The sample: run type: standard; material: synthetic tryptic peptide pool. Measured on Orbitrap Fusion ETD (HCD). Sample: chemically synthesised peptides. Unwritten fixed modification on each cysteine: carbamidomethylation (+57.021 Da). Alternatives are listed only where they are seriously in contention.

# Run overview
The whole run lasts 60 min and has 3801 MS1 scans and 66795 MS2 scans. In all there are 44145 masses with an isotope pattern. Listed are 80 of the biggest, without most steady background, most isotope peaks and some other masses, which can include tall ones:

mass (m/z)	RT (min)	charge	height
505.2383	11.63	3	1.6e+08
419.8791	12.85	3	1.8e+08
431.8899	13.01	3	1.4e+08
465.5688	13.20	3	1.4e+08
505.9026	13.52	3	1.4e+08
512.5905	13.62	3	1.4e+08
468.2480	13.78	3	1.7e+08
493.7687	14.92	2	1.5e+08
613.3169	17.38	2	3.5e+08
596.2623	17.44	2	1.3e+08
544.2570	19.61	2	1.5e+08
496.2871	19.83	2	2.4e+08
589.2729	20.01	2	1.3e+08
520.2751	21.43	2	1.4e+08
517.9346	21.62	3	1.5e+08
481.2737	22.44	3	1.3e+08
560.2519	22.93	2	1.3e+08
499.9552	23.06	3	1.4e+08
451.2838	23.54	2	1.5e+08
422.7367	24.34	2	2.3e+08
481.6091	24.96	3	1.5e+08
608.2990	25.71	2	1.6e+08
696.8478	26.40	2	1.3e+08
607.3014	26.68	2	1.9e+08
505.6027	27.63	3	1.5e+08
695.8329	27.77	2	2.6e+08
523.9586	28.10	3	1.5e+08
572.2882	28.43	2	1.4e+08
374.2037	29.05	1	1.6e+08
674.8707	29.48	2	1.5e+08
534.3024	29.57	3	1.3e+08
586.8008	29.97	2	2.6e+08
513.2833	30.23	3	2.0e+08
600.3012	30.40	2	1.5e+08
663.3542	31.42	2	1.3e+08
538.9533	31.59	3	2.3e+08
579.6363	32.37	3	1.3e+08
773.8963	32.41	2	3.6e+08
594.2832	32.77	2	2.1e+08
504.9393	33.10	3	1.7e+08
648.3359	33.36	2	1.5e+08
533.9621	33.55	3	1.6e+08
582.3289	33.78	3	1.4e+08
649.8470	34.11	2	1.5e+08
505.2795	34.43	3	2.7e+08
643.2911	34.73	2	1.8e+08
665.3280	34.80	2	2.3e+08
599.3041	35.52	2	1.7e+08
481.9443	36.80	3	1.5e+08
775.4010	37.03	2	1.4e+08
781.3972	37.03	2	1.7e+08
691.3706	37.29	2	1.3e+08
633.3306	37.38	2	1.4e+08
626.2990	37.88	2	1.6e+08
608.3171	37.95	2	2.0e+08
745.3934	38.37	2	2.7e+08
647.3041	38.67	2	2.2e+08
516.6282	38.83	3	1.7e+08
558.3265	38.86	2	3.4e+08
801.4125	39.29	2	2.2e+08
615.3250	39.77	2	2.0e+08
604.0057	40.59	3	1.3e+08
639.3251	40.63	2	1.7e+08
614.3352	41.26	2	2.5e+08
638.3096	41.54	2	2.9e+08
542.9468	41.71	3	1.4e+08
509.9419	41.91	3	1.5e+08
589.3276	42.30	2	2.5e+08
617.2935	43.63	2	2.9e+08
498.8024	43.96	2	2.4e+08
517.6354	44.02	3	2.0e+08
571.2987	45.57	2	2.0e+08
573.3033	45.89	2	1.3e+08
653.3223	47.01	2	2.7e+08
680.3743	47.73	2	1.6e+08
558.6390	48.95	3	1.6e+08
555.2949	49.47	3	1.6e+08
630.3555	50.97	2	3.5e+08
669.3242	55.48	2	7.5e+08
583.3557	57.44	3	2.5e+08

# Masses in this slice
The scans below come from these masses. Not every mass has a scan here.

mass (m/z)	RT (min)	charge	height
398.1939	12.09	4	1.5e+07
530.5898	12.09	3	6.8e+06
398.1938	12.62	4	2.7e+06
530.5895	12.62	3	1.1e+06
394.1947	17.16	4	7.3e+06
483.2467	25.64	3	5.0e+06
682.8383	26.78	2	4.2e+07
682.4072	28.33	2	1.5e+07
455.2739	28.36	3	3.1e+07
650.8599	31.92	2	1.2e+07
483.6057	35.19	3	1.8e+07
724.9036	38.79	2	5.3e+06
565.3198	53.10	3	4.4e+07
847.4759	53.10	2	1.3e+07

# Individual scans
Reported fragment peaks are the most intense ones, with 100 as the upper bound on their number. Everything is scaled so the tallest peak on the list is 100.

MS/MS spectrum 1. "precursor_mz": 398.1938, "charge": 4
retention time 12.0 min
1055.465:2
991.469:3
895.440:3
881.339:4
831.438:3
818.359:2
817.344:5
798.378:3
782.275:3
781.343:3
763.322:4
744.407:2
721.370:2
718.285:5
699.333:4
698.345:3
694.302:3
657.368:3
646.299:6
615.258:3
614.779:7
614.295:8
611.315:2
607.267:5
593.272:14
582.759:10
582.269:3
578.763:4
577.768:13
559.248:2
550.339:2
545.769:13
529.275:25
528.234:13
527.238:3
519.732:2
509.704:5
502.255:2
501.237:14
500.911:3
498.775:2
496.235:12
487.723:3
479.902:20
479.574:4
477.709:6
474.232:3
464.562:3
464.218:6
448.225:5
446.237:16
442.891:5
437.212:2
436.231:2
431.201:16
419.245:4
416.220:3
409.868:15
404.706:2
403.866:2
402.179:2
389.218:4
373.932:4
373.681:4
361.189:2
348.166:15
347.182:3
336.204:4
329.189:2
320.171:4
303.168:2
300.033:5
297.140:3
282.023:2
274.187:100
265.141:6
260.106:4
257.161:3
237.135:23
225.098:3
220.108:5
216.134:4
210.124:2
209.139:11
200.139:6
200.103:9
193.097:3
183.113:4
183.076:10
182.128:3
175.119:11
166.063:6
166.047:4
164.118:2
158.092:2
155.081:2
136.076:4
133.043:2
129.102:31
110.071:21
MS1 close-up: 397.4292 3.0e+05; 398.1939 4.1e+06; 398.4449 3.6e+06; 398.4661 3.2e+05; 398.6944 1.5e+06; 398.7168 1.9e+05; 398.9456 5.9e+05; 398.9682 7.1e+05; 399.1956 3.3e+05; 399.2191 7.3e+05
Fragment assignments: y1 = 175.12 | y2 = 274.19 | y3 = 389.22 | y4 = 446.24 | y5 = 593.27 | y5(2+) = 297.14 | y6 = 721.37 | y6(2+) = 361.19 | y7(2+) = 404.71 | y8 = 895.44 | y8(2+) = 448.23 | y9 = 1055.47 | y9(2+) = 528.23 | y10(2+) = 577.77 | y11(2+) = 646.30 | y11(3+) = 431.20 | y12(3+) = 464.22 | b2 = 200.10 | b4 = 436.23 | b6(2+) = 348.17 | y1-NH3 = 158.09 | y2-NH3 = 257.16 | y5-CH4SO = 529.28 | y5-CH4SO(2+) = 265.14 | y6-CH4SO = 657.37 | y6-CH4SO(2+) = 329.19 | y7-CH4SO = 744.41 | y8-CH4SO = 831.44 | y8-CH4SO(2+) = 416.22 | y9-CH4SO = 991.47 | y9-CH4SO(2+) = 496.24 | y10-CH4SO(2+) = 545.77 | y11-CH4SO(2+) = 614.30 | b2-NH3 = 183.08 | internal VH-CO = 209.14 | internal SK = 216.13 | internal VH = 237.14 | internal VC = 260.11 | internal SSK = 303.17 | internal VHV = 336.20 | immonium H = 110.07 | immonium C(cam) = 133.04
Interpretation: AQVHVCSSKM(+15.99)GDVR
Assignment confidence: 0.99

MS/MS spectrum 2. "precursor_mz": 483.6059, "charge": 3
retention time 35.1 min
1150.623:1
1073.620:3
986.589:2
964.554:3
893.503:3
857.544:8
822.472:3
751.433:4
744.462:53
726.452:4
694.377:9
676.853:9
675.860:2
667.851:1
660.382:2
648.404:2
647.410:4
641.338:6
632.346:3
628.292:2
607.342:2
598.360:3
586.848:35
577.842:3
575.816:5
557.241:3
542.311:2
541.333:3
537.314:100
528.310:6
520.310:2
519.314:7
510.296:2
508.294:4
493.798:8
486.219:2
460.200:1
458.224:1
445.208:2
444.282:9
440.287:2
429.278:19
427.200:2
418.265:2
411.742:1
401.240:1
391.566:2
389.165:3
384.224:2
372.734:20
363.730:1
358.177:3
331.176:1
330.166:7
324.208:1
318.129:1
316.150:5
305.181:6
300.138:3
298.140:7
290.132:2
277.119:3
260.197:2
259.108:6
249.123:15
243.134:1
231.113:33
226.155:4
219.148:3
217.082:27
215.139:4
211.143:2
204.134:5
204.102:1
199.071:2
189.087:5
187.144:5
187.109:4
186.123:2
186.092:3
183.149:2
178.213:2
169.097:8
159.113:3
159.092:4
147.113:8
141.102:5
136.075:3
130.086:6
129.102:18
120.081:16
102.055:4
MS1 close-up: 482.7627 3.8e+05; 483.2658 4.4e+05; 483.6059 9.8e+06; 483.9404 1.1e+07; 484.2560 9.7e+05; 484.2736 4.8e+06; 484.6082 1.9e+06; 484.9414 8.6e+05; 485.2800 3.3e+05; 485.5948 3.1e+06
Fragment assignments: y1 = 147.11 | y2 = 204.13 | y3 = 305.18 | y4 = 418.27 | y5 = 519.31 | y6 = 647.41 | y6(2+) = 324.21 | y7 = 744.46 | y7(2+) = 372.73 | y8 = 857.54 | y8(2+) = 429.28 | y9 = 986.59 | y9(2+) = 493.80 | y10 = 1073.62 | y10(2+) = 537.31 | y11(2+) = 586.85 | y11(3+) = 391.57 | y12(2+) = 660.38 | b2 = 277.12 | y1-H2O = 129.10 | y1-NH3 = 130.09 | y2-H2O = 186.12 | y2-NH3 = 187.11 | y4-NH3 = 401.24 | y7-H2O = 726.45 | y7-H2O(2+) = 363.73 | y10-H2O(2+) = 528.31 | y11-H2O(2+) = 577.84 | b2-H2O = 259.11 | b3-H2O = 358.18 | b4-H2O = 445.21 | a1 = 102.06 | a2 = 249.12 | internal LP-CO = 183.15 | internal TI-CO = 187.14 | internal SE-CO = 189.09 | internal SE-H2O = 199.07 | internal LP = 211.14 | internal TI = 215.14 | internal SE = 217.08 | internal PK = 226.16 | internal EL = 243.13 | internal VSE-H2O = 298.14 | internal VSE = 316.15 | internal SEL = 330.17 | internal LPKT = 440.29 | internal KTIT = 444.28 | internal PKTIT = 541.33 | internal PKTITG = 598.36 | immonium F = 120.08 | y5 13C = 520.31 | y6 13C = 648.40
Interpretation: EFVSELPKTITGK
Assignment confidence: 0.99

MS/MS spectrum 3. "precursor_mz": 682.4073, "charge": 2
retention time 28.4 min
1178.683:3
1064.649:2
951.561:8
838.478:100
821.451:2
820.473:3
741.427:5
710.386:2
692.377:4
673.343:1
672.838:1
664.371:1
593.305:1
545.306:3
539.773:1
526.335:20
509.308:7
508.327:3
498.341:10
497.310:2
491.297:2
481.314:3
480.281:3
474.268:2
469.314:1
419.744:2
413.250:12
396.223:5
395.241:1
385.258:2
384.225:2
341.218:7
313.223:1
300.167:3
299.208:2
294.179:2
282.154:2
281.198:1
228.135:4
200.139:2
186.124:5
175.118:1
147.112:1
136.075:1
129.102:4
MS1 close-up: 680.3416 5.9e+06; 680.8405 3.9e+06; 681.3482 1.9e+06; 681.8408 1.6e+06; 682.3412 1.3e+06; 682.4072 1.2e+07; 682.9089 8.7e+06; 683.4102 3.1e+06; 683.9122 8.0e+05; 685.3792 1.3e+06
Fragment assignments: y1 = 147.11 | y5 = 474.27 | y6 = 545.31 | y8 = 741.43 | y9 = 838.48 | y9(2+) = 419.74 | y10 = 951.56 | y11 = 1064.65 | y12 = 1178.68 | b2 = 186.12 | b3 = 300.17 | b4 = 413.25 | b5 = 526.34 | y1-H2O = 129.10 | y9-NH3 = 821.45 | b3-H2O = 282.15 | b4-H2O = 395.24 | b4-NH3 = 396.22 | b5-H2O = 508.33 | b5-NH3 = 509.31 | a4 = 385.26 | a5 = 498.34 | internal NL-CO = 200.14 | internal NL = 228.14 | internal PPV = 294.18 | internal NLI = 341.22 | internal KNLI = 469.31
Interpretation: GKNLIPPVAGGNVK
Assignment confidence: 0.99

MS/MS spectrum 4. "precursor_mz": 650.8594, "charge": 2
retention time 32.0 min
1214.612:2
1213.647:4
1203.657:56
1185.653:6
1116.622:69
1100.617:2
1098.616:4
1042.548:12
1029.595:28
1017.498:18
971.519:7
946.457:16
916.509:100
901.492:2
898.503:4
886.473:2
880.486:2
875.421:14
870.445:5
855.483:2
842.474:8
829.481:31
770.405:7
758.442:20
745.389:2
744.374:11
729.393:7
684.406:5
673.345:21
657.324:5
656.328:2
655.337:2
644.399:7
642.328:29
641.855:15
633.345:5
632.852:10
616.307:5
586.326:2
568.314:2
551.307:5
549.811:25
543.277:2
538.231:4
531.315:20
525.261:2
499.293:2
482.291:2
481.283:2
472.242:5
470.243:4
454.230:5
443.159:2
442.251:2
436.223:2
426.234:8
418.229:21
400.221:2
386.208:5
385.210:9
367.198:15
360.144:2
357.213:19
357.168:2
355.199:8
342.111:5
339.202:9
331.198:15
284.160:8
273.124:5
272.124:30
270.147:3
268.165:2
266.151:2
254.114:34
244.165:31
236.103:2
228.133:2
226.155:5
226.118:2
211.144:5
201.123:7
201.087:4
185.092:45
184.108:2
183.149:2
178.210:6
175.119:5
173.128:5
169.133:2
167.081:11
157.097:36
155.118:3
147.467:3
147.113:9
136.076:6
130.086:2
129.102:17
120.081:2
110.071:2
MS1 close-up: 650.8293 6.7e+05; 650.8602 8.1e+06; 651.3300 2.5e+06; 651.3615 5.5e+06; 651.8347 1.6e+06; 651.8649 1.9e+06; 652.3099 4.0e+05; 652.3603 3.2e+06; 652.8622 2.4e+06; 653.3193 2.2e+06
Fragment assignments: y1 = 147.11 | y2 = 244.17 | y3 = 331.20 | y4 = 418.23 | y5 = 531.32 | y6 = 644.40 | y7 = 758.44 | y8 = 829.48 | y9 = 916.51 | y10 = 1029.60 | y11 = 1116.62 | y12 = 1203.66 | b2 = 185.09 | b3 = 272.12 | b4 = 385.21 | b5 = 472.24 | b6 = 543.28 | b7 = 657.32 | b8 = 770.41 | y1-H2O = 129.10 | y1-NH3 = 130.09 | y2-H2O = 226.16 | y4-H2O = 400.22 | y9-H2O = 898.50 | y11-H2O = 1098.62 | y11-H2O(2+) = 549.81 | y12-H2O = 1185.65 | b2-H2O = 167.08 | b3-H2O = 254.11 | b4-H2O = 367.20 | b5-H2O = 454.23 | b6-H2O = 525.26 | a2 = 157.10 | a4 = 357.21 | parent-H2O(2+) = 641.86 | internal SL-CO = 173.13 | internal SL = 201.12 | internal NI = 228.13 | internal SAN = 273.12 | internal LSAN = 386.21
Interpretation: PSSLSANIISSPK
Assignment confidence: 0.99

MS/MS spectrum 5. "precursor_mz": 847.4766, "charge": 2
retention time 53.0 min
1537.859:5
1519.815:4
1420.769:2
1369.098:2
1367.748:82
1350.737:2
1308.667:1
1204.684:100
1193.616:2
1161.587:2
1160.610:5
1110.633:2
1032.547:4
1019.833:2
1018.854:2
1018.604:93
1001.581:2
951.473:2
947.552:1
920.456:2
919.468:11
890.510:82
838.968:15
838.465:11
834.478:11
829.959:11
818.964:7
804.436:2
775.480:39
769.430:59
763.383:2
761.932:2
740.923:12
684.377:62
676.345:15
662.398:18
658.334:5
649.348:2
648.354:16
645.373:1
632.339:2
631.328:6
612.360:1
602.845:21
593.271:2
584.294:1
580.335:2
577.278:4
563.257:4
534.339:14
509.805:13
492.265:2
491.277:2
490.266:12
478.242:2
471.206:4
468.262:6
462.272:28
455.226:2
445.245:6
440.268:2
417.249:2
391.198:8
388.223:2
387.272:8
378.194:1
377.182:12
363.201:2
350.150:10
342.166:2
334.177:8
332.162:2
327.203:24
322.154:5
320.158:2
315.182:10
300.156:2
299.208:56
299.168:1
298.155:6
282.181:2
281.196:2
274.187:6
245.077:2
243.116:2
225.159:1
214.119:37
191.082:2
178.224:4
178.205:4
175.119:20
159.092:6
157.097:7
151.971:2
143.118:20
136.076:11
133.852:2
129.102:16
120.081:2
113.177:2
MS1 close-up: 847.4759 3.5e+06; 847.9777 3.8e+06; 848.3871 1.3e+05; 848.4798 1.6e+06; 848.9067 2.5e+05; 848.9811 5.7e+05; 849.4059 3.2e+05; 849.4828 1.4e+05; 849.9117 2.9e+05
Fragment assignments: y1 = 175.12 | y2 = 274.19 | y3 = 387.27 | y4 = 534.34 | y5 = 662.40 | y6 = 775.48 | y7 = 890.51 | y8 = 1018.60 | y8(2+) = 509.81 | y9 = 1204.68 | y9(2+) = 602.85 | y10 = 1367.75 | y10(2+) = 684.38 | y11(2+) = 740.92 | y12 = 1537.86 | y12(2+) = 769.43 | y13(2+) = 818.96 | b2 = 157.10 | b3 = 214.12 | b4 = 327.20 | b5 = 490.27 | b6 = 676.35 | b7 = 804.44 | b8 = 919.47 | b9 = 1032.55 | b10 = 1160.61 | b12 = 1420.77 | y5-NH3 = 645.37 | y8-NH3 = 1001.58 | b6-H2O = 658.33 | a2 = 129.10 | a4 = 299.21 | a5 = 462.27 | a6 = 648.35 | parent-H2O(2+) = 838.47 | parent-NH3(2+) = 838.97 | internal WK = 315.18 | internal YW-CO = 322.15 | internal GIY = 334.18 | internal YW = 350.15 | internal YWK = 478.24 | internal YWKD = 593.27 | immonium F = 120.08 | immonium Y = 136.08 | immonium W = 159.09 | b5 13C = 491.28 | a6 13C = 649.35 | b8 13C = 920.46
Interpretation: GVGIYWKDLQFLVR
Assignment confidence: 0.99

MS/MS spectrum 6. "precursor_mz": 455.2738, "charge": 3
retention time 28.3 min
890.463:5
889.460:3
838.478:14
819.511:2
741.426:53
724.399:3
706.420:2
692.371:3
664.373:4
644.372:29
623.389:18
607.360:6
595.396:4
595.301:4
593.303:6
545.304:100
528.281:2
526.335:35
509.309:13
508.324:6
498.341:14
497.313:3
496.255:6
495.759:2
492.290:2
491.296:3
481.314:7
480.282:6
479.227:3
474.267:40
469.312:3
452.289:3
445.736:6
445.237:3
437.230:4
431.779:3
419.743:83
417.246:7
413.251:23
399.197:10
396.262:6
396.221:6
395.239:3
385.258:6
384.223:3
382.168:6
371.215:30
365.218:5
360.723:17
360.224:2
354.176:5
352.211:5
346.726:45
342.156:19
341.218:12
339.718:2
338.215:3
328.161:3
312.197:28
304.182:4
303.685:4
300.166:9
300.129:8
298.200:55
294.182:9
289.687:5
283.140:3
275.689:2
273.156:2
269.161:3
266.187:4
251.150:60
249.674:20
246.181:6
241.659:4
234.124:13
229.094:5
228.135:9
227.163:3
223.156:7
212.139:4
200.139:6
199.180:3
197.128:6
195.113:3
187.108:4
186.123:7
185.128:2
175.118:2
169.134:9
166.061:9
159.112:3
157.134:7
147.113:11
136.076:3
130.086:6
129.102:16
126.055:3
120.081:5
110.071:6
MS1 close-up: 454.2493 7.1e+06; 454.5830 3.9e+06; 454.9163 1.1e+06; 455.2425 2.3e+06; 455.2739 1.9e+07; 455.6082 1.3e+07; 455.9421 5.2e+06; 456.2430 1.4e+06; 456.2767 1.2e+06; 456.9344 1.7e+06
The same neutral mass as scan 3, at another charge and at about the same time. Recurring here: that scan's b4, b5, y1, y5, y6, y8, y9 and y9(2+).
Fragment assignments: y1 = 147.11 | y2 = 246.18 | y3 = 360.22 | y4 = 417.25 | y5 = 474.27 | y6 = 545.30 | y6(2+) = 273.16 | y7 = 644.37 | y8 = 741.43 | y8(2+) = 371.22 | y9 = 838.48 | y9(2+) = 419.74 | b2 = 186.12 | b3 = 300.17 | b4 = 413.25 | b5 = 526.34 | b6 = 623.39 | b6(2+) = 312.20 | b7(2+) = 360.72 | b8 = 819.51 | y1-H2O = 129.10 | y1-NH3 = 130.09 | y6-NH3 = 528.28 | y8-NH3 = 724.40 | b3-NH3 = 283.14 | b4-H2O = 395.24 | b4-NH3 = 396.22 | b5-H2O = 508.32 | b5-NH3 = 509.31 | b6-NH3(2+) = 303.69 | b7-NH3(2+) = 352.21 | a4 = 385.26 | a5 = 498.34 | a6 = 595.40 | internal PV-CO = 169.13 | internal PP = 195.11 | internal PV = 197.13 | internal NL-CO = 200.14 | internal NL = 228.14 | internal GGN = 229.09 | internal PPV = 294.18 | internal AGGN = 300.13 | internal GGNV = 328.16 | internal NLI = 341.22 | internal PPVA = 365.22 | internal KNLI = 469.31 | internal PVAGGN = 496.26
Interpretation: GKNLIPPVAGGNVK
Assignment confidence: 0.99

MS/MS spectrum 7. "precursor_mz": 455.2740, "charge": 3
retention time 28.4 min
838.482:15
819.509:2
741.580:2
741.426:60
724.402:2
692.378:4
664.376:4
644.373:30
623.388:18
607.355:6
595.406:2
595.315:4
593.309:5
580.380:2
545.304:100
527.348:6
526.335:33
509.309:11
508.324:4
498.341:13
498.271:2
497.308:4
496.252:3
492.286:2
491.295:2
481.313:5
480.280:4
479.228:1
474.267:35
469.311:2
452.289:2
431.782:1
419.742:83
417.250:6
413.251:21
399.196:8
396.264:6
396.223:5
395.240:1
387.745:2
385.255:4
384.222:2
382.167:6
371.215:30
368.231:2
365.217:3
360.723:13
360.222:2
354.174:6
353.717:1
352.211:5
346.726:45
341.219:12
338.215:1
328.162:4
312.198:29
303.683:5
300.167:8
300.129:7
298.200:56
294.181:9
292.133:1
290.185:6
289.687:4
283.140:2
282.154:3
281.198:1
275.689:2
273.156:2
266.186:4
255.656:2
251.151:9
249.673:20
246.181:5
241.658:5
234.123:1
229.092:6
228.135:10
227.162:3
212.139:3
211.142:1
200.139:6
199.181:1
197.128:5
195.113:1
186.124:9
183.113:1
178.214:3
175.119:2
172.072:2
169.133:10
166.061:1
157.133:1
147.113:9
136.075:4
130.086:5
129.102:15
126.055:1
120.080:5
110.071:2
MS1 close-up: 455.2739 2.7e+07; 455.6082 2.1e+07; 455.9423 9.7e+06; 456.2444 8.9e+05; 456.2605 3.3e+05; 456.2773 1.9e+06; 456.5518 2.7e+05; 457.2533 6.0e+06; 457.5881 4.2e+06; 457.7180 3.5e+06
The same neutral mass as scan 3, in a different charge state and at about the same time. The peaks in common include that scan's b4, b5, y1, y5, y6, y8, y9 and y9(2+).
Fragment assignments: y1 = 147.11 | y2 = 246.18 | y3 = 360.22 | y4 = 417.25 | y5 = 474.27 | y6 = 545.30 | y6(2+) = 273.16 | y7 = 644.37 | y8 = 741.43 | y8(2+) = 371.22 | y9 = 838.48 | y9(2+) = 419.74 | b2 = 186.12 | b3 = 300.17 | b4 = 413.25 | b5 = 526.34 | b6 = 623.39 | b6(2+) = 312.20 | b7(2+) = 360.72 | b8 = 819.51 | y1-H2O = 129.10 | y1-NH3 = 130.09 | y8-NH3 = 724.40 | b3-H2O = 282.15 | b3-NH3 = 283.14 | b4-H2O = 395.24 | b4-NH3 = 396.22 | b5-H2O = 508.32 | b5-NH3 = 509.31 | b6-NH3(2+) = 303.68 | b7-NH3(2+) = 352.21 | a4 = 385.26 | a5 = 498.34 | internal PV-CO = 169.13 | internal GN = 172.07 | internal PP = 195.11 | internal PV = 197.13 | internal NL-CO = 200.14 | internal IP = 211.14 | internal NL = 228.14 | internal GGN = 229.09 | internal PPV = 294.18 | internal AGGN = 300.13 | internal GGNV = 328.16 | internal NLI = 341.22 | internal PPVA = 365.22 | internal KNLI = 469.31 | internal PVAGGN = 496.25 | b5 13C = 527.35
Interpretation: GKNLIPPVAGGNVK
Assignment confidence: 0.99

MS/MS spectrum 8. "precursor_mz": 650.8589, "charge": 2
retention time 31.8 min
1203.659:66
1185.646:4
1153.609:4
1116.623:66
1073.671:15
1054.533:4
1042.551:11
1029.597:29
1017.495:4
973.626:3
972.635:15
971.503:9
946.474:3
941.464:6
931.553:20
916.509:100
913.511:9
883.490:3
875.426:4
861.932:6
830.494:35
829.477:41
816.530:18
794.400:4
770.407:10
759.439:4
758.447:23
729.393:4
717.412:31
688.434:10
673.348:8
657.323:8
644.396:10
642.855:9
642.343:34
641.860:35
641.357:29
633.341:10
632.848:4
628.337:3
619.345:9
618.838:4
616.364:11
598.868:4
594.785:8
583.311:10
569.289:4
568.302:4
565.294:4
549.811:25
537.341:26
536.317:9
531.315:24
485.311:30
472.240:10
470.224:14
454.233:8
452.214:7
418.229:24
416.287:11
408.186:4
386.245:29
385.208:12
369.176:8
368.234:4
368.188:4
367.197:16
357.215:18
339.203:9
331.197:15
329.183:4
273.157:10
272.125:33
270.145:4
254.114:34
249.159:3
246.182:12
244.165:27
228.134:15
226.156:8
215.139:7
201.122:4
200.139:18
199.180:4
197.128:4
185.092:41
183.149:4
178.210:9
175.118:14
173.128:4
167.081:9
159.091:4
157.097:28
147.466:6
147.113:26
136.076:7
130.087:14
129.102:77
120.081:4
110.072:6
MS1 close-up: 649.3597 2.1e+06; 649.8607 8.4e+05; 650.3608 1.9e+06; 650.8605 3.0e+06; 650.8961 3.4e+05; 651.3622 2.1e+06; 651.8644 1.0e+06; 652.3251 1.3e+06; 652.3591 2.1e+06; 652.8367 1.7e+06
Same precursor as scan 4 and at about the same time. Recurring here: scan 4's y5, y6, y7, y8, y9, y10, y11 and y12.
Fragment assignments: y1 = 147.11 | y2 = 244.17 | y3 = 331.20 | y4 = 418.23 | y5 = 531.32 | y6 = 644.40 | y7 = 758.45 | y8 = 829.48 | y9 = 916.51 | y10 = 1029.60 | y11 = 1116.62 | y12 = 1203.66 | b2 = 185.09 | b3 = 272.13 | b4 = 385.21 | b5 = 472.24 | b7 = 657.32 | b8 = 770.41 | b9 = 883.49 | y1-H2O = 129.10 | y1-NH3 = 130.09 | y2-H2O = 226.16 | y11-H2O(2+) = 549.81 | y12-H2O = 1185.65 | b2-H2O = 167.08 | b3-H2O = 254.11 | b4-H2O = 367.20 | b5-H2O = 454.23 | a2 = 157.10 | a4 = 357.22 | parent-H2O(2+) = 641.86 | parent-NH3(2+) = 642.34 | internal SL-CO = 173.13 | internal NI-CO = 200.14 | internal SL = 201.12 | internal NI = 228.13 | parent-NH3(2+) 13C = 642.86 | y7 13C = 759.44 | y8 13C = 830.49
Interpretation: PSSLSANIISSPK
Assignment confidence: 0.99

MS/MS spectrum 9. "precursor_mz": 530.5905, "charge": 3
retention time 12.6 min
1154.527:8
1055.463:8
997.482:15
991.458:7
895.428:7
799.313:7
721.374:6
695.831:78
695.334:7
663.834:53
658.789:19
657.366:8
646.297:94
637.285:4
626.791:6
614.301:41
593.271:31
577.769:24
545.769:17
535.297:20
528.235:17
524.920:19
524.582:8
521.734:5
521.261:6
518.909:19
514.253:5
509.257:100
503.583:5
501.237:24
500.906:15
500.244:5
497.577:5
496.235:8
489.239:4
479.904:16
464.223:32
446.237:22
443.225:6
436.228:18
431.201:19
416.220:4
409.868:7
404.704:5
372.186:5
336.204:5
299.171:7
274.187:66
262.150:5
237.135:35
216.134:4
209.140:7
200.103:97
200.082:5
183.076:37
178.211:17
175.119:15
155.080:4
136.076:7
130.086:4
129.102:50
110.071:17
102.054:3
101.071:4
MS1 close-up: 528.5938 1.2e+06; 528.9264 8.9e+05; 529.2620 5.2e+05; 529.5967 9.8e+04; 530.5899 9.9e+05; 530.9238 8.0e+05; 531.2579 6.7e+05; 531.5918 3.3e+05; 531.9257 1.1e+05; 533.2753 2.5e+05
The same neutral mass as scan 1, at another charge. Recurring here: that scan's y7(2+), y8, y9, y9(2+), y10(2+), y11(2+), y11(3+) and y12(3+).
Fragment assignments: y1 = 175.12 | y2 = 274.19 | y4 = 446.24 | y5 = 593.27 | y6 = 721.37 | y7(2+) = 404.70 | y8 = 895.43 | y9 = 1055.46 | y9(2+) = 528.24 | y10 = 1154.53 | y10(2+) = 577.77 | y11(2+) = 646.30 | y11(3+) = 431.20 | y12(2+) = 695.83 | y12(3+) = 464.22 | b2 = 200.10 | b3 = 299.17 | b4 = 436.23 | b5 = 535.30 | b6 = 695.33 | b9 = 997.48 | b12(2+) = 658.79 | y3-NH3 = 372.19 | y6-CH4SO = 657.37 | y9-CH4SO = 991.46 | y9-CH4SO(2+) = 496.24 | y10-CH4SO(2+) = 545.77 | y11-CH4SO(2+) = 614.30 | y11-H2O(2+) = 637.29 | y12-CH4SO(2+) = 663.83 | b2-NH3 = 183.08 | parent-CH4SO(3+) = 509.26 | parent-H2O(3+) = 524.58 | parent-NH3(3+) = 524.92 | internal VH-CO = 209.14 | internal SK = 216.13 | internal VH = 237.14 | internal VHV = 336.20 | immonium Q = 101.07 | immonium H = 110.07
Interpretation: AQVHVCSSKM(+15.99)GDVR
Assignment confidence: 0.99

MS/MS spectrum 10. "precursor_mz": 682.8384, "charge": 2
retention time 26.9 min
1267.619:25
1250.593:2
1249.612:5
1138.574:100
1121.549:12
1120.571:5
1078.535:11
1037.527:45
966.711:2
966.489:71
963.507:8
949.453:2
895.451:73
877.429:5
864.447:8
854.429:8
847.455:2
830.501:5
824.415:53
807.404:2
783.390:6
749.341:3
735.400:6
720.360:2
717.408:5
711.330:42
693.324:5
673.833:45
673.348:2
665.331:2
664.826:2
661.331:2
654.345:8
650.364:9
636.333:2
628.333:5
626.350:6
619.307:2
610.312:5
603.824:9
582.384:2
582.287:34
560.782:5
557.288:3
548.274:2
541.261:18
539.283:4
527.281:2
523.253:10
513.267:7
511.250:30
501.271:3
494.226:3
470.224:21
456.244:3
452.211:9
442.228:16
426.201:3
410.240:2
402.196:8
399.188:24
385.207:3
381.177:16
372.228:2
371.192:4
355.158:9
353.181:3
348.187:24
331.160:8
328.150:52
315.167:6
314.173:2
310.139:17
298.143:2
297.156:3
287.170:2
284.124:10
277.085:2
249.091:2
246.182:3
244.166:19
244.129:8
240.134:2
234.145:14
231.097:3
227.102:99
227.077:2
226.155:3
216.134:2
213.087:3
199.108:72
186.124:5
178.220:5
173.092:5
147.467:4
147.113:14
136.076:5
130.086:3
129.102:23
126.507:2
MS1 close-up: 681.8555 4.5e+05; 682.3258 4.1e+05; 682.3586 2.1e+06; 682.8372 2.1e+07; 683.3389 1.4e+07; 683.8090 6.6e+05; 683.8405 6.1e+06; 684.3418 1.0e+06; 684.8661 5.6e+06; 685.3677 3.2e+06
Fragment assignments: y1 = 147.11 | y2 = 234.15 | y3 = 348.19 | y4 = 511.25 | y5 = 582.29 | y6 = 711.33 | y7 = 824.42 | y8 = 895.45 | y9 = 966.49 | y10 = 1037.53 | y11 = 1138.57 | y12 = 1267.62 | b2 = 227.10 | b3 = 328.15 | b4 = 399.19 | b5 = 470.22 | b6 = 541.26 | b7 = 654.35 | b8 = 783.39 | b9 = 854.43 | y1-H2O = 129.10 | y1-NH3 = 130.09 | y2-H2O = 216.13 | y3-NH3 = 331.16 | y4-NH3 = 494.23 | y6-H2O = 693.32 | y9-NH3 = 949.45 | y11-H2O = 1120.57 | y11-NH3 = 1121.55 | y11-H2O(2+) = 560.78 | y12-H2O = 1249.61 | y12-NH3 = 1250.59 | b3-H2O = 310.14 | b4-H2O = 381.18 | b5-H2O = 452.21 | b6-H2O = 523.25 | b7-H2O = 636.33 | a2 = 199.11 | a4 = 371.19 | a5 = 442.23 | a6 = 513.27 | a7 = 626.35 | parent-H2O(2+) = 673.83 | internal TA = 173.09 | internal ET-H2O = 213.09 | internal ET = 231.10 | internal TAA = 244.13 | internal ALE = 314.17 | internal TAAA = 315.17 | internal AALE = 385.21 | immonium Y = 136.08
Interpretation: PETAAALEAYNSK
Assignment confidence: 0.99

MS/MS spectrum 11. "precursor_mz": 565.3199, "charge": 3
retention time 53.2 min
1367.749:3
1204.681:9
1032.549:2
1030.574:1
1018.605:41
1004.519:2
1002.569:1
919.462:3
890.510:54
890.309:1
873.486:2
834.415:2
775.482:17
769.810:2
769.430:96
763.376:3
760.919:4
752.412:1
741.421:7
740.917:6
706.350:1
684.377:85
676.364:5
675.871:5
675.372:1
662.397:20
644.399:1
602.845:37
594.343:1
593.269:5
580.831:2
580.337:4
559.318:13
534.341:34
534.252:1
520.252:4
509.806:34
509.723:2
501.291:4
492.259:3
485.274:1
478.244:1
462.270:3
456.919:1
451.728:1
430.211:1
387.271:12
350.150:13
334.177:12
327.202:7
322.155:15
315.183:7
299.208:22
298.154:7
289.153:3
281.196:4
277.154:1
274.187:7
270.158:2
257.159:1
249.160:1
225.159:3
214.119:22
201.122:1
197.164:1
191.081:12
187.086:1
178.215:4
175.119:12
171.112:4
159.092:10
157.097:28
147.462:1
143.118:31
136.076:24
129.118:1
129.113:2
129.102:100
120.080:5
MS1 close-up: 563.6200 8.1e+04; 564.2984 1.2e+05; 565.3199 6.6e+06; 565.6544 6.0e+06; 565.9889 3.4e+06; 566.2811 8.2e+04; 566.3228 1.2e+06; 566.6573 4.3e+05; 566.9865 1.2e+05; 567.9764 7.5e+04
The same neutral mass as scan 5, at another charge and at about the same time. Recurring here: scan 5's y8, y8(2+), y9, y9(2+), y10, y10(2+), y11(2+) and y12(2+).
Fragment assignments: y1 = 175.12 | y2 = 274.19 | y3 = 387.27 | y4 = 534.34 | y5 = 662.40 | y6 = 775.48 | y7 = 890.51 | y8 = 1018.61 | y8(2+) = 509.81 | y9 = 1204.68 | y9(2+) = 602.85 | y10 = 1367.75 | y10(2+) = 684.38 | y11(2+) = 740.92 | y12(2+) = 769.43 | b2 = 157.10 | b3 = 214.12 | b4 = 327.20 | b8 = 919.46 | b9 = 1032.55 | y2-NH3 = 257.16 | y7-NH3 = 873.49 | y8-NH3(2+) = 501.29 | y10-H2O(2+) = 675.37 | y12-NH3(2+) = 760.92 | b8-NH3(2+) = 451.73 | a2 = 129.10 | a4 = 299.21 | parent-H2O(3+) = 559.32 | internal GI-CO = 143.12 | internal GI = 171.11 | internal IY-CO = 249.16 | internal IY = 277.15 | internal WK = 315.18 | internal YW-CO = 322.16 | internal GIY = 334.18 | internal YW = 350.15 | internal WKD = 430.21 | internal YWK = 478.24 | internal KDLQ = 485.27 | internal GIYW = 520.25 | internal YWKD = 593.27 | immonium F = 120.08 | immonium R = 129.11 | immonium Y = 136.08 | immonium W = 159.09 | y11(2+) 13C = 741.42
Interpretation: GVGIYWKDLQFLVR
Assignment confidence: 0.99

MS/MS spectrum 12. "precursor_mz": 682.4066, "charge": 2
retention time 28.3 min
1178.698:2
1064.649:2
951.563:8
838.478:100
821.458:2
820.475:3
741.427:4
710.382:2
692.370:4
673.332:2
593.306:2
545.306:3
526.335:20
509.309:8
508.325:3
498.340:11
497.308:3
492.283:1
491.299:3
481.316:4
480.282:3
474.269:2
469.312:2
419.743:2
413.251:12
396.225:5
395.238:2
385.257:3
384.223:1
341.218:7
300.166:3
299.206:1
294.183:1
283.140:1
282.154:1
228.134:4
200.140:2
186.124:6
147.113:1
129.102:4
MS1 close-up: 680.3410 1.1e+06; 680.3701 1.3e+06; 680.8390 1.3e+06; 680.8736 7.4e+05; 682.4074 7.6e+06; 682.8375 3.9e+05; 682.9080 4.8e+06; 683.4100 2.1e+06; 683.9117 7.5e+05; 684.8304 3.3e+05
The same neutral mass as scan 6, in a different charge state and at about the same time. The peaks in common include that scan's b4, b5, y1, y5, y6, y8, y9 and y9(2+).
Fragment assignments: y1 = 147.11 | y5 = 474.27 | y6 = 545.31 | y8 = 741.43 | y9 = 838.48 | y9(2+) = 419.74 | y10 = 951.56 | y11 = 1064.65 | y12 = 1178.70 | b2 = 186.12 | b3 = 300.17 | b4 = 413.25 | b5 = 526.34 | y1-H2O = 129.10 | y9-NH3 = 821.46 | b3-H2O = 282.15 | b3-NH3 = 283.14 | b4-H2O = 395.24 | b4-NH3 = 396.23 | b5-H2O = 508.33 | b5-NH3 = 509.31 | a4 = 385.26 | a5 = 498.34 | internal NL-CO = 200.14 | internal NL = 228.13 | internal PPV = 294.18 | internal NLI = 341.22 | internal KNLI = 469.31
Interpretation: GKNLIPPVAGGNVK
Assignment confidence: 0.99

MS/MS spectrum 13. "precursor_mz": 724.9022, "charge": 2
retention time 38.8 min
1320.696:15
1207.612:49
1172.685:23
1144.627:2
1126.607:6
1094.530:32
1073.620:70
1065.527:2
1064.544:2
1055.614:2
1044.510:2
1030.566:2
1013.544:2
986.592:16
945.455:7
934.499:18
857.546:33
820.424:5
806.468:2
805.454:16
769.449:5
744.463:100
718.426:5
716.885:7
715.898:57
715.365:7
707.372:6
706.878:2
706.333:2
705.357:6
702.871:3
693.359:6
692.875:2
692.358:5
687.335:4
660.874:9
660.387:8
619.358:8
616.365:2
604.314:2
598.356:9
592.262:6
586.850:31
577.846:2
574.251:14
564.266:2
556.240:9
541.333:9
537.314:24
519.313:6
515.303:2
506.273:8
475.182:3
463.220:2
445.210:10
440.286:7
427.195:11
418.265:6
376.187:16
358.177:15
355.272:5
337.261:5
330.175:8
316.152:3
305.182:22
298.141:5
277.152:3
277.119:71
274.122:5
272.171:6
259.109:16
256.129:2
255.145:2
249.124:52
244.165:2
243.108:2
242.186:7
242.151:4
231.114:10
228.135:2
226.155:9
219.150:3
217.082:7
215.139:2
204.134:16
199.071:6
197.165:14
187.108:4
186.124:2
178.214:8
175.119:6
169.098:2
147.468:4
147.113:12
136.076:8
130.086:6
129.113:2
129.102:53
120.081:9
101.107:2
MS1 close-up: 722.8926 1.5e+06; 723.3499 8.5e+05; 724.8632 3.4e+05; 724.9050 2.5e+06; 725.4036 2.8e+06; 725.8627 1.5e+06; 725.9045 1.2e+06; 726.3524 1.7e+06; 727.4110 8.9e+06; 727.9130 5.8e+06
The same neutral mass as scan 2, in a different charge state, but 4 min later. The peaks in common include that scan's y5, y7, y8, y9, y10, y10(2+), y11(2+) and y12(2+).
Fragment assignments: y1 = 147.11 | y2 = 204.13 | y3 = 305.18 | y4 = 418.27 | y5 = 519.31 | y7 = 744.46 | y8 = 857.55 | y9 = 986.59 | y10 = 1073.62 | y10(2+) = 537.31 | y11 = 1172.69 | y11(2+) = 586.85 | y12(2+) = 660.39 | b2 = 277.12 | b3 = 376.19 | b4 = 463.22 | b5 = 592.26 | b10 = 1144.63 | y1-H2O = 129.10 | y1-NH3 = 130.09 | y2-H2O = 186.12 | y2-NH3 = 187.11 | y10-H2O = 1055.61 | y11-H2O(2+) = 577.85 | b2-H2O = 259.11 | b3-H2O = 358.18 | b4-H2O = 445.21 | b5-H2O = 574.25 | b6-H2O = 687.34 | b10-H2O = 1126.61 | a2 = 249.12 | a5 = 564.27 | parent-H2O(2+) = 715.90 | internal SE-H2O = 199.07 | internal TI = 215.14 | internal SE = 217.08 | internal PK = 226.16 | internal VSE-H2O = 298.14 | internal VSE = 316.15 | internal LPKT = 440.29 | internal PKTIT = 541.33 | internal PKTITG = 598.36 | immonium K = 101.11 | immonium F = 120.08
Interpretation: EFVSELPKTITGK
Assignment confidence: 0.99

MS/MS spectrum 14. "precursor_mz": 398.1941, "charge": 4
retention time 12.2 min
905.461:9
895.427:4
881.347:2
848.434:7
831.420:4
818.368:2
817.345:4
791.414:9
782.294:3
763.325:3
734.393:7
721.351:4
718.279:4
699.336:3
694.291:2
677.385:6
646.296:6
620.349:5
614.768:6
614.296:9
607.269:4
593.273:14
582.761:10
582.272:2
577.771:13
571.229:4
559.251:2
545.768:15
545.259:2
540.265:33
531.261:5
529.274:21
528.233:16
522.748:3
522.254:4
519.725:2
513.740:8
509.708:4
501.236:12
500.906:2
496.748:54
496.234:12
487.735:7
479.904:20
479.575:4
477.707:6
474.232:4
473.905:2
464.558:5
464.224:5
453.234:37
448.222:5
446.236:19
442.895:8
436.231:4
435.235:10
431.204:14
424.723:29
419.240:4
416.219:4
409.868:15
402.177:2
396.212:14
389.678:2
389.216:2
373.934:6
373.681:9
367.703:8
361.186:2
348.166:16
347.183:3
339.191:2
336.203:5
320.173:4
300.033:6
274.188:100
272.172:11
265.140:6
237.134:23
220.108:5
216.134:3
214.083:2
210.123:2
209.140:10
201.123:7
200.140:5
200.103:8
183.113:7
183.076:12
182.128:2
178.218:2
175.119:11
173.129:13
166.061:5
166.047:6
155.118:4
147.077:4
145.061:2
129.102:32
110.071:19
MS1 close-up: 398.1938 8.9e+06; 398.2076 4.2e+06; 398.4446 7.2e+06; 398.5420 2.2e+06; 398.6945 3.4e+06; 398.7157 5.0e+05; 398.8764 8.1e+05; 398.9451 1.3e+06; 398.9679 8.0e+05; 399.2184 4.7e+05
The same precursor as scan 1 and at about the same time. Recurring here: that scan's y6(2+), y8, y8(2+), y9(2+), y10(2+), y11(2+), y11(3+) and y12(3+).
Fragment assignments: y1 = 175.12 | y2 = 274.19 | y3 = 389.22 | y4 = 446.24 | y5 = 593.27 | y6(2+) = 361.19 | y8 = 895.43 | y8(2+) = 448.22 | y9(2+) = 528.23 | y10(2+) = 577.77 | y11(2+) = 646.30 | y11(3+) = 431.20 | y12(3+) = 464.22 | b2 = 200.10 | b4 = 436.23 | b6(2+) = 348.17 | y5-CH4SO = 529.27 | y8-CH4SO(2+) = 416.22 | y9-CH4SO(2+) = 496.23 | y9-NH3(2+) = 519.73 | y10-CH4SO(2+) = 545.77 | y11-CH4SO(2+) = 614.30 | b2-NH3 = 183.08 | internal VHV = 336.20 | immonium H = 110.07 | y12(3+) 13C = 464.56
Interpretation: AQVHVCSSKM(+15.99)GDVR
Assignment confidence: 0.99

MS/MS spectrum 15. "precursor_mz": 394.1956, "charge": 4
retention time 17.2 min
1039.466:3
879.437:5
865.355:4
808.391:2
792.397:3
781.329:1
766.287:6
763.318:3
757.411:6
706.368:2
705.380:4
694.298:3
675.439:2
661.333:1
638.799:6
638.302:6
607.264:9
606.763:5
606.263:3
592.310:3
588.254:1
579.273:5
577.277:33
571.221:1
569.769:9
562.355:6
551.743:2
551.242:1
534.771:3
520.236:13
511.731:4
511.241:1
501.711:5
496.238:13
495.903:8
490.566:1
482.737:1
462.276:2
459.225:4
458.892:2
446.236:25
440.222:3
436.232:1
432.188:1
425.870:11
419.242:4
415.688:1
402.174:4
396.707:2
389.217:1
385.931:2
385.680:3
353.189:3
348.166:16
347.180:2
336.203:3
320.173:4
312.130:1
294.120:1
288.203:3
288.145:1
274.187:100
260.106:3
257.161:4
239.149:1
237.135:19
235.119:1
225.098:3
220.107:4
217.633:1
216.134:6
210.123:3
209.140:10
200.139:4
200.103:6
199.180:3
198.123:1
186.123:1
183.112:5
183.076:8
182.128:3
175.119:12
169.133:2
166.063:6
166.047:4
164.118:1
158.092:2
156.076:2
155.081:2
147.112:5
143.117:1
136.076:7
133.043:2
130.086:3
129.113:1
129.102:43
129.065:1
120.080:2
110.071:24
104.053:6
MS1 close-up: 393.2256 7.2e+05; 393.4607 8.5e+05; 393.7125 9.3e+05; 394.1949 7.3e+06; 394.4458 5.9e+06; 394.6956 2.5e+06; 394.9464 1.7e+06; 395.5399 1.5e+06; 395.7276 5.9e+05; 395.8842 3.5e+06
Compared with scan 1, this peptide measures about 15.99 Da lighter. Recurring here: scan 1's b2, b4, b6(2+), y1, y2, y3 and y4. Shifted by that mass, divided by the ion's charge: that scan's y5 to 577.28, y6 to 705.38, y6(2+) to 353.19, y7(2+) to 396.71, y8 to 879.44.
Fragment assignments: y1 = 175.12 | y2 = 274.19 | y3 = 389.22 | y4 = 446.24 | y5 = 577.28 | y6 = 705.38 | y6(2+) = 353.19 | y7 = 792.40 | y7(2+) = 396.71 | y8 = 879.44 | y8(2+) = 440.22 | y9 = 1039.47 | y9(2+) = 520.24 | y10(2+) = 569.77 | y11(2+) = 638.30 | y11(3+) = 425.87 | y12(3+) = 458.89 | b2 = 200.10 | b4 = 436.23 | b6(2+) = 348.17 | y1-NH3 = 158.09 | y2-NH3 = 257.16 | y9-NH3(2+) = 511.73 | b2-NH3 = 183.08 | internal SK-H2O = 198.12 | internal VH-CO = 209.14 | internal SK = 216.13 | internal VH = 237.14 | internal VC = 260.11 | internal VHV = 336.20 | internal SKM = 347.18 | internal KMGD = 432.19 | internal VHVC = 496.24 | immonium M = 104.05 | immonium H = 110.07 | immonium R = 129.11 | immonium C(cam) = 133.04 | y11(2+) 13C = 638.80
Interpretation: AQVHVCSSKMGDVR
Assignment confidence: 0.99

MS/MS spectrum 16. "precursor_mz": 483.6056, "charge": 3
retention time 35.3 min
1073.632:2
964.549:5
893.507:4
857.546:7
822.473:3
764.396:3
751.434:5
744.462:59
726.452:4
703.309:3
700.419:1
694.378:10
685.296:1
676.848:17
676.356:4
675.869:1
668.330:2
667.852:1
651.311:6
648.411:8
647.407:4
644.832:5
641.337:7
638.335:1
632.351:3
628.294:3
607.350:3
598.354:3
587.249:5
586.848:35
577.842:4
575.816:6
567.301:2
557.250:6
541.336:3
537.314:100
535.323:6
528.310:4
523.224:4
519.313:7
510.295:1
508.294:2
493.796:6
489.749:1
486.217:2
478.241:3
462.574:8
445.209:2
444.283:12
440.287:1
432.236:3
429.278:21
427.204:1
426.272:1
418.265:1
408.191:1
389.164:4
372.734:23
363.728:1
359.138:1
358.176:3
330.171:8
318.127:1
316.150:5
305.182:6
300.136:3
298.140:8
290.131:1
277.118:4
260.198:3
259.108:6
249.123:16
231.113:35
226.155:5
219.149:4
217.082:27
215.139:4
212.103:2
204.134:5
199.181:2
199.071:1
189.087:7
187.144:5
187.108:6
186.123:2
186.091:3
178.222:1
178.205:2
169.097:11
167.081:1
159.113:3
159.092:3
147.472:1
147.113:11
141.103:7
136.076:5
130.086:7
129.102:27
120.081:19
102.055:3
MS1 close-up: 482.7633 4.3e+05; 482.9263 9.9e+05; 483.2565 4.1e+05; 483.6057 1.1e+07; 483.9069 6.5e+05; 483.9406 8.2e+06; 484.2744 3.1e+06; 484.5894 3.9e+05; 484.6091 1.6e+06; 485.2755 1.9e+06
Same precursor as scan 2 and at about the same time. Shared peaks include scan 2's y6, y7, y7(2+), y8, y8(2+), y9(2+), y10(2+) and y11(2+).
Fragment assignments: y1 = 147.11 | y2 = 204.13 | y3 = 305.18 | y4 = 418.27 | y5 = 519.31 | y6 = 647.41 | y7 = 744.46 | y7(2+) = 372.73 | y8 = 857.55 | y8(2+) = 429.28 | y9(2+) = 493.80 | y10(2+) = 537.31 | y11(2+) = 586.85 | b2 = 277.12 | y1-H2O = 129.10 | y1-NH3 = 130.09 | y2-H2O = 186.12 | y2-NH3 = 187.11 | y7-H2O = 726.45 | y7-H2O(2+) = 363.73 | y10-H2O(2+) = 528.31 | y11-H2O(2+) = 577.84 | b2-H2O = 259.11 | b3-H2O = 358.18 | b4-H2O = 445.21 | a1 = 102.06 | a2 = 249.12 | internal TI-CO = 187.14 | internal SE-CO = 189.09 | internal SE-H2O = 199.07 | internal TI = 215.14 | internal SE = 217.08 | internal PK = 226.16 | internal VSE-H2O = 298.14 | internal VSE = 316.15 | internal SEL = 330.17 | internal LPKT = 440.29 | internal KTIT = 444.28 | internal PKTIT = 541.34 | internal PKTITG = 598.35 | immonium F = 120.08
Interpretation: EFVSELPKTITGK
Assignment confidence: 0.99

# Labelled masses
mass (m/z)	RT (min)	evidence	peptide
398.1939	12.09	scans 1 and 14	AQVHVCSSKM(+15.99)GDVR
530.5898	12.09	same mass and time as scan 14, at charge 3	AQVHVCSSKM(+15.99)GDVR
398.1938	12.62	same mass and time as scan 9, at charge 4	AQVHVCSSKM(+15.99)GDVR
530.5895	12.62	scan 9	AQVHVCSSKM(+15.99)GDVR
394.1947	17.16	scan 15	AQVHVCSSKMGDVR
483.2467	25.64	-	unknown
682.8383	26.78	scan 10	PETAAALEAYNSK
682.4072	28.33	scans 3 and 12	GKNLIPPVAGGNVK
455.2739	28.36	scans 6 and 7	GKNLIPPVAGGNVK
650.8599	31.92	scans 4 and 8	PSSLSANIISSPK
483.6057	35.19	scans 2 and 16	EFVSELPKTITGK
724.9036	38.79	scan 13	EFVSELPKTITGK
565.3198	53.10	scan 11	GVGIYWKDLQFLVR
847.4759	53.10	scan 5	GVGIYWKDLQFLVR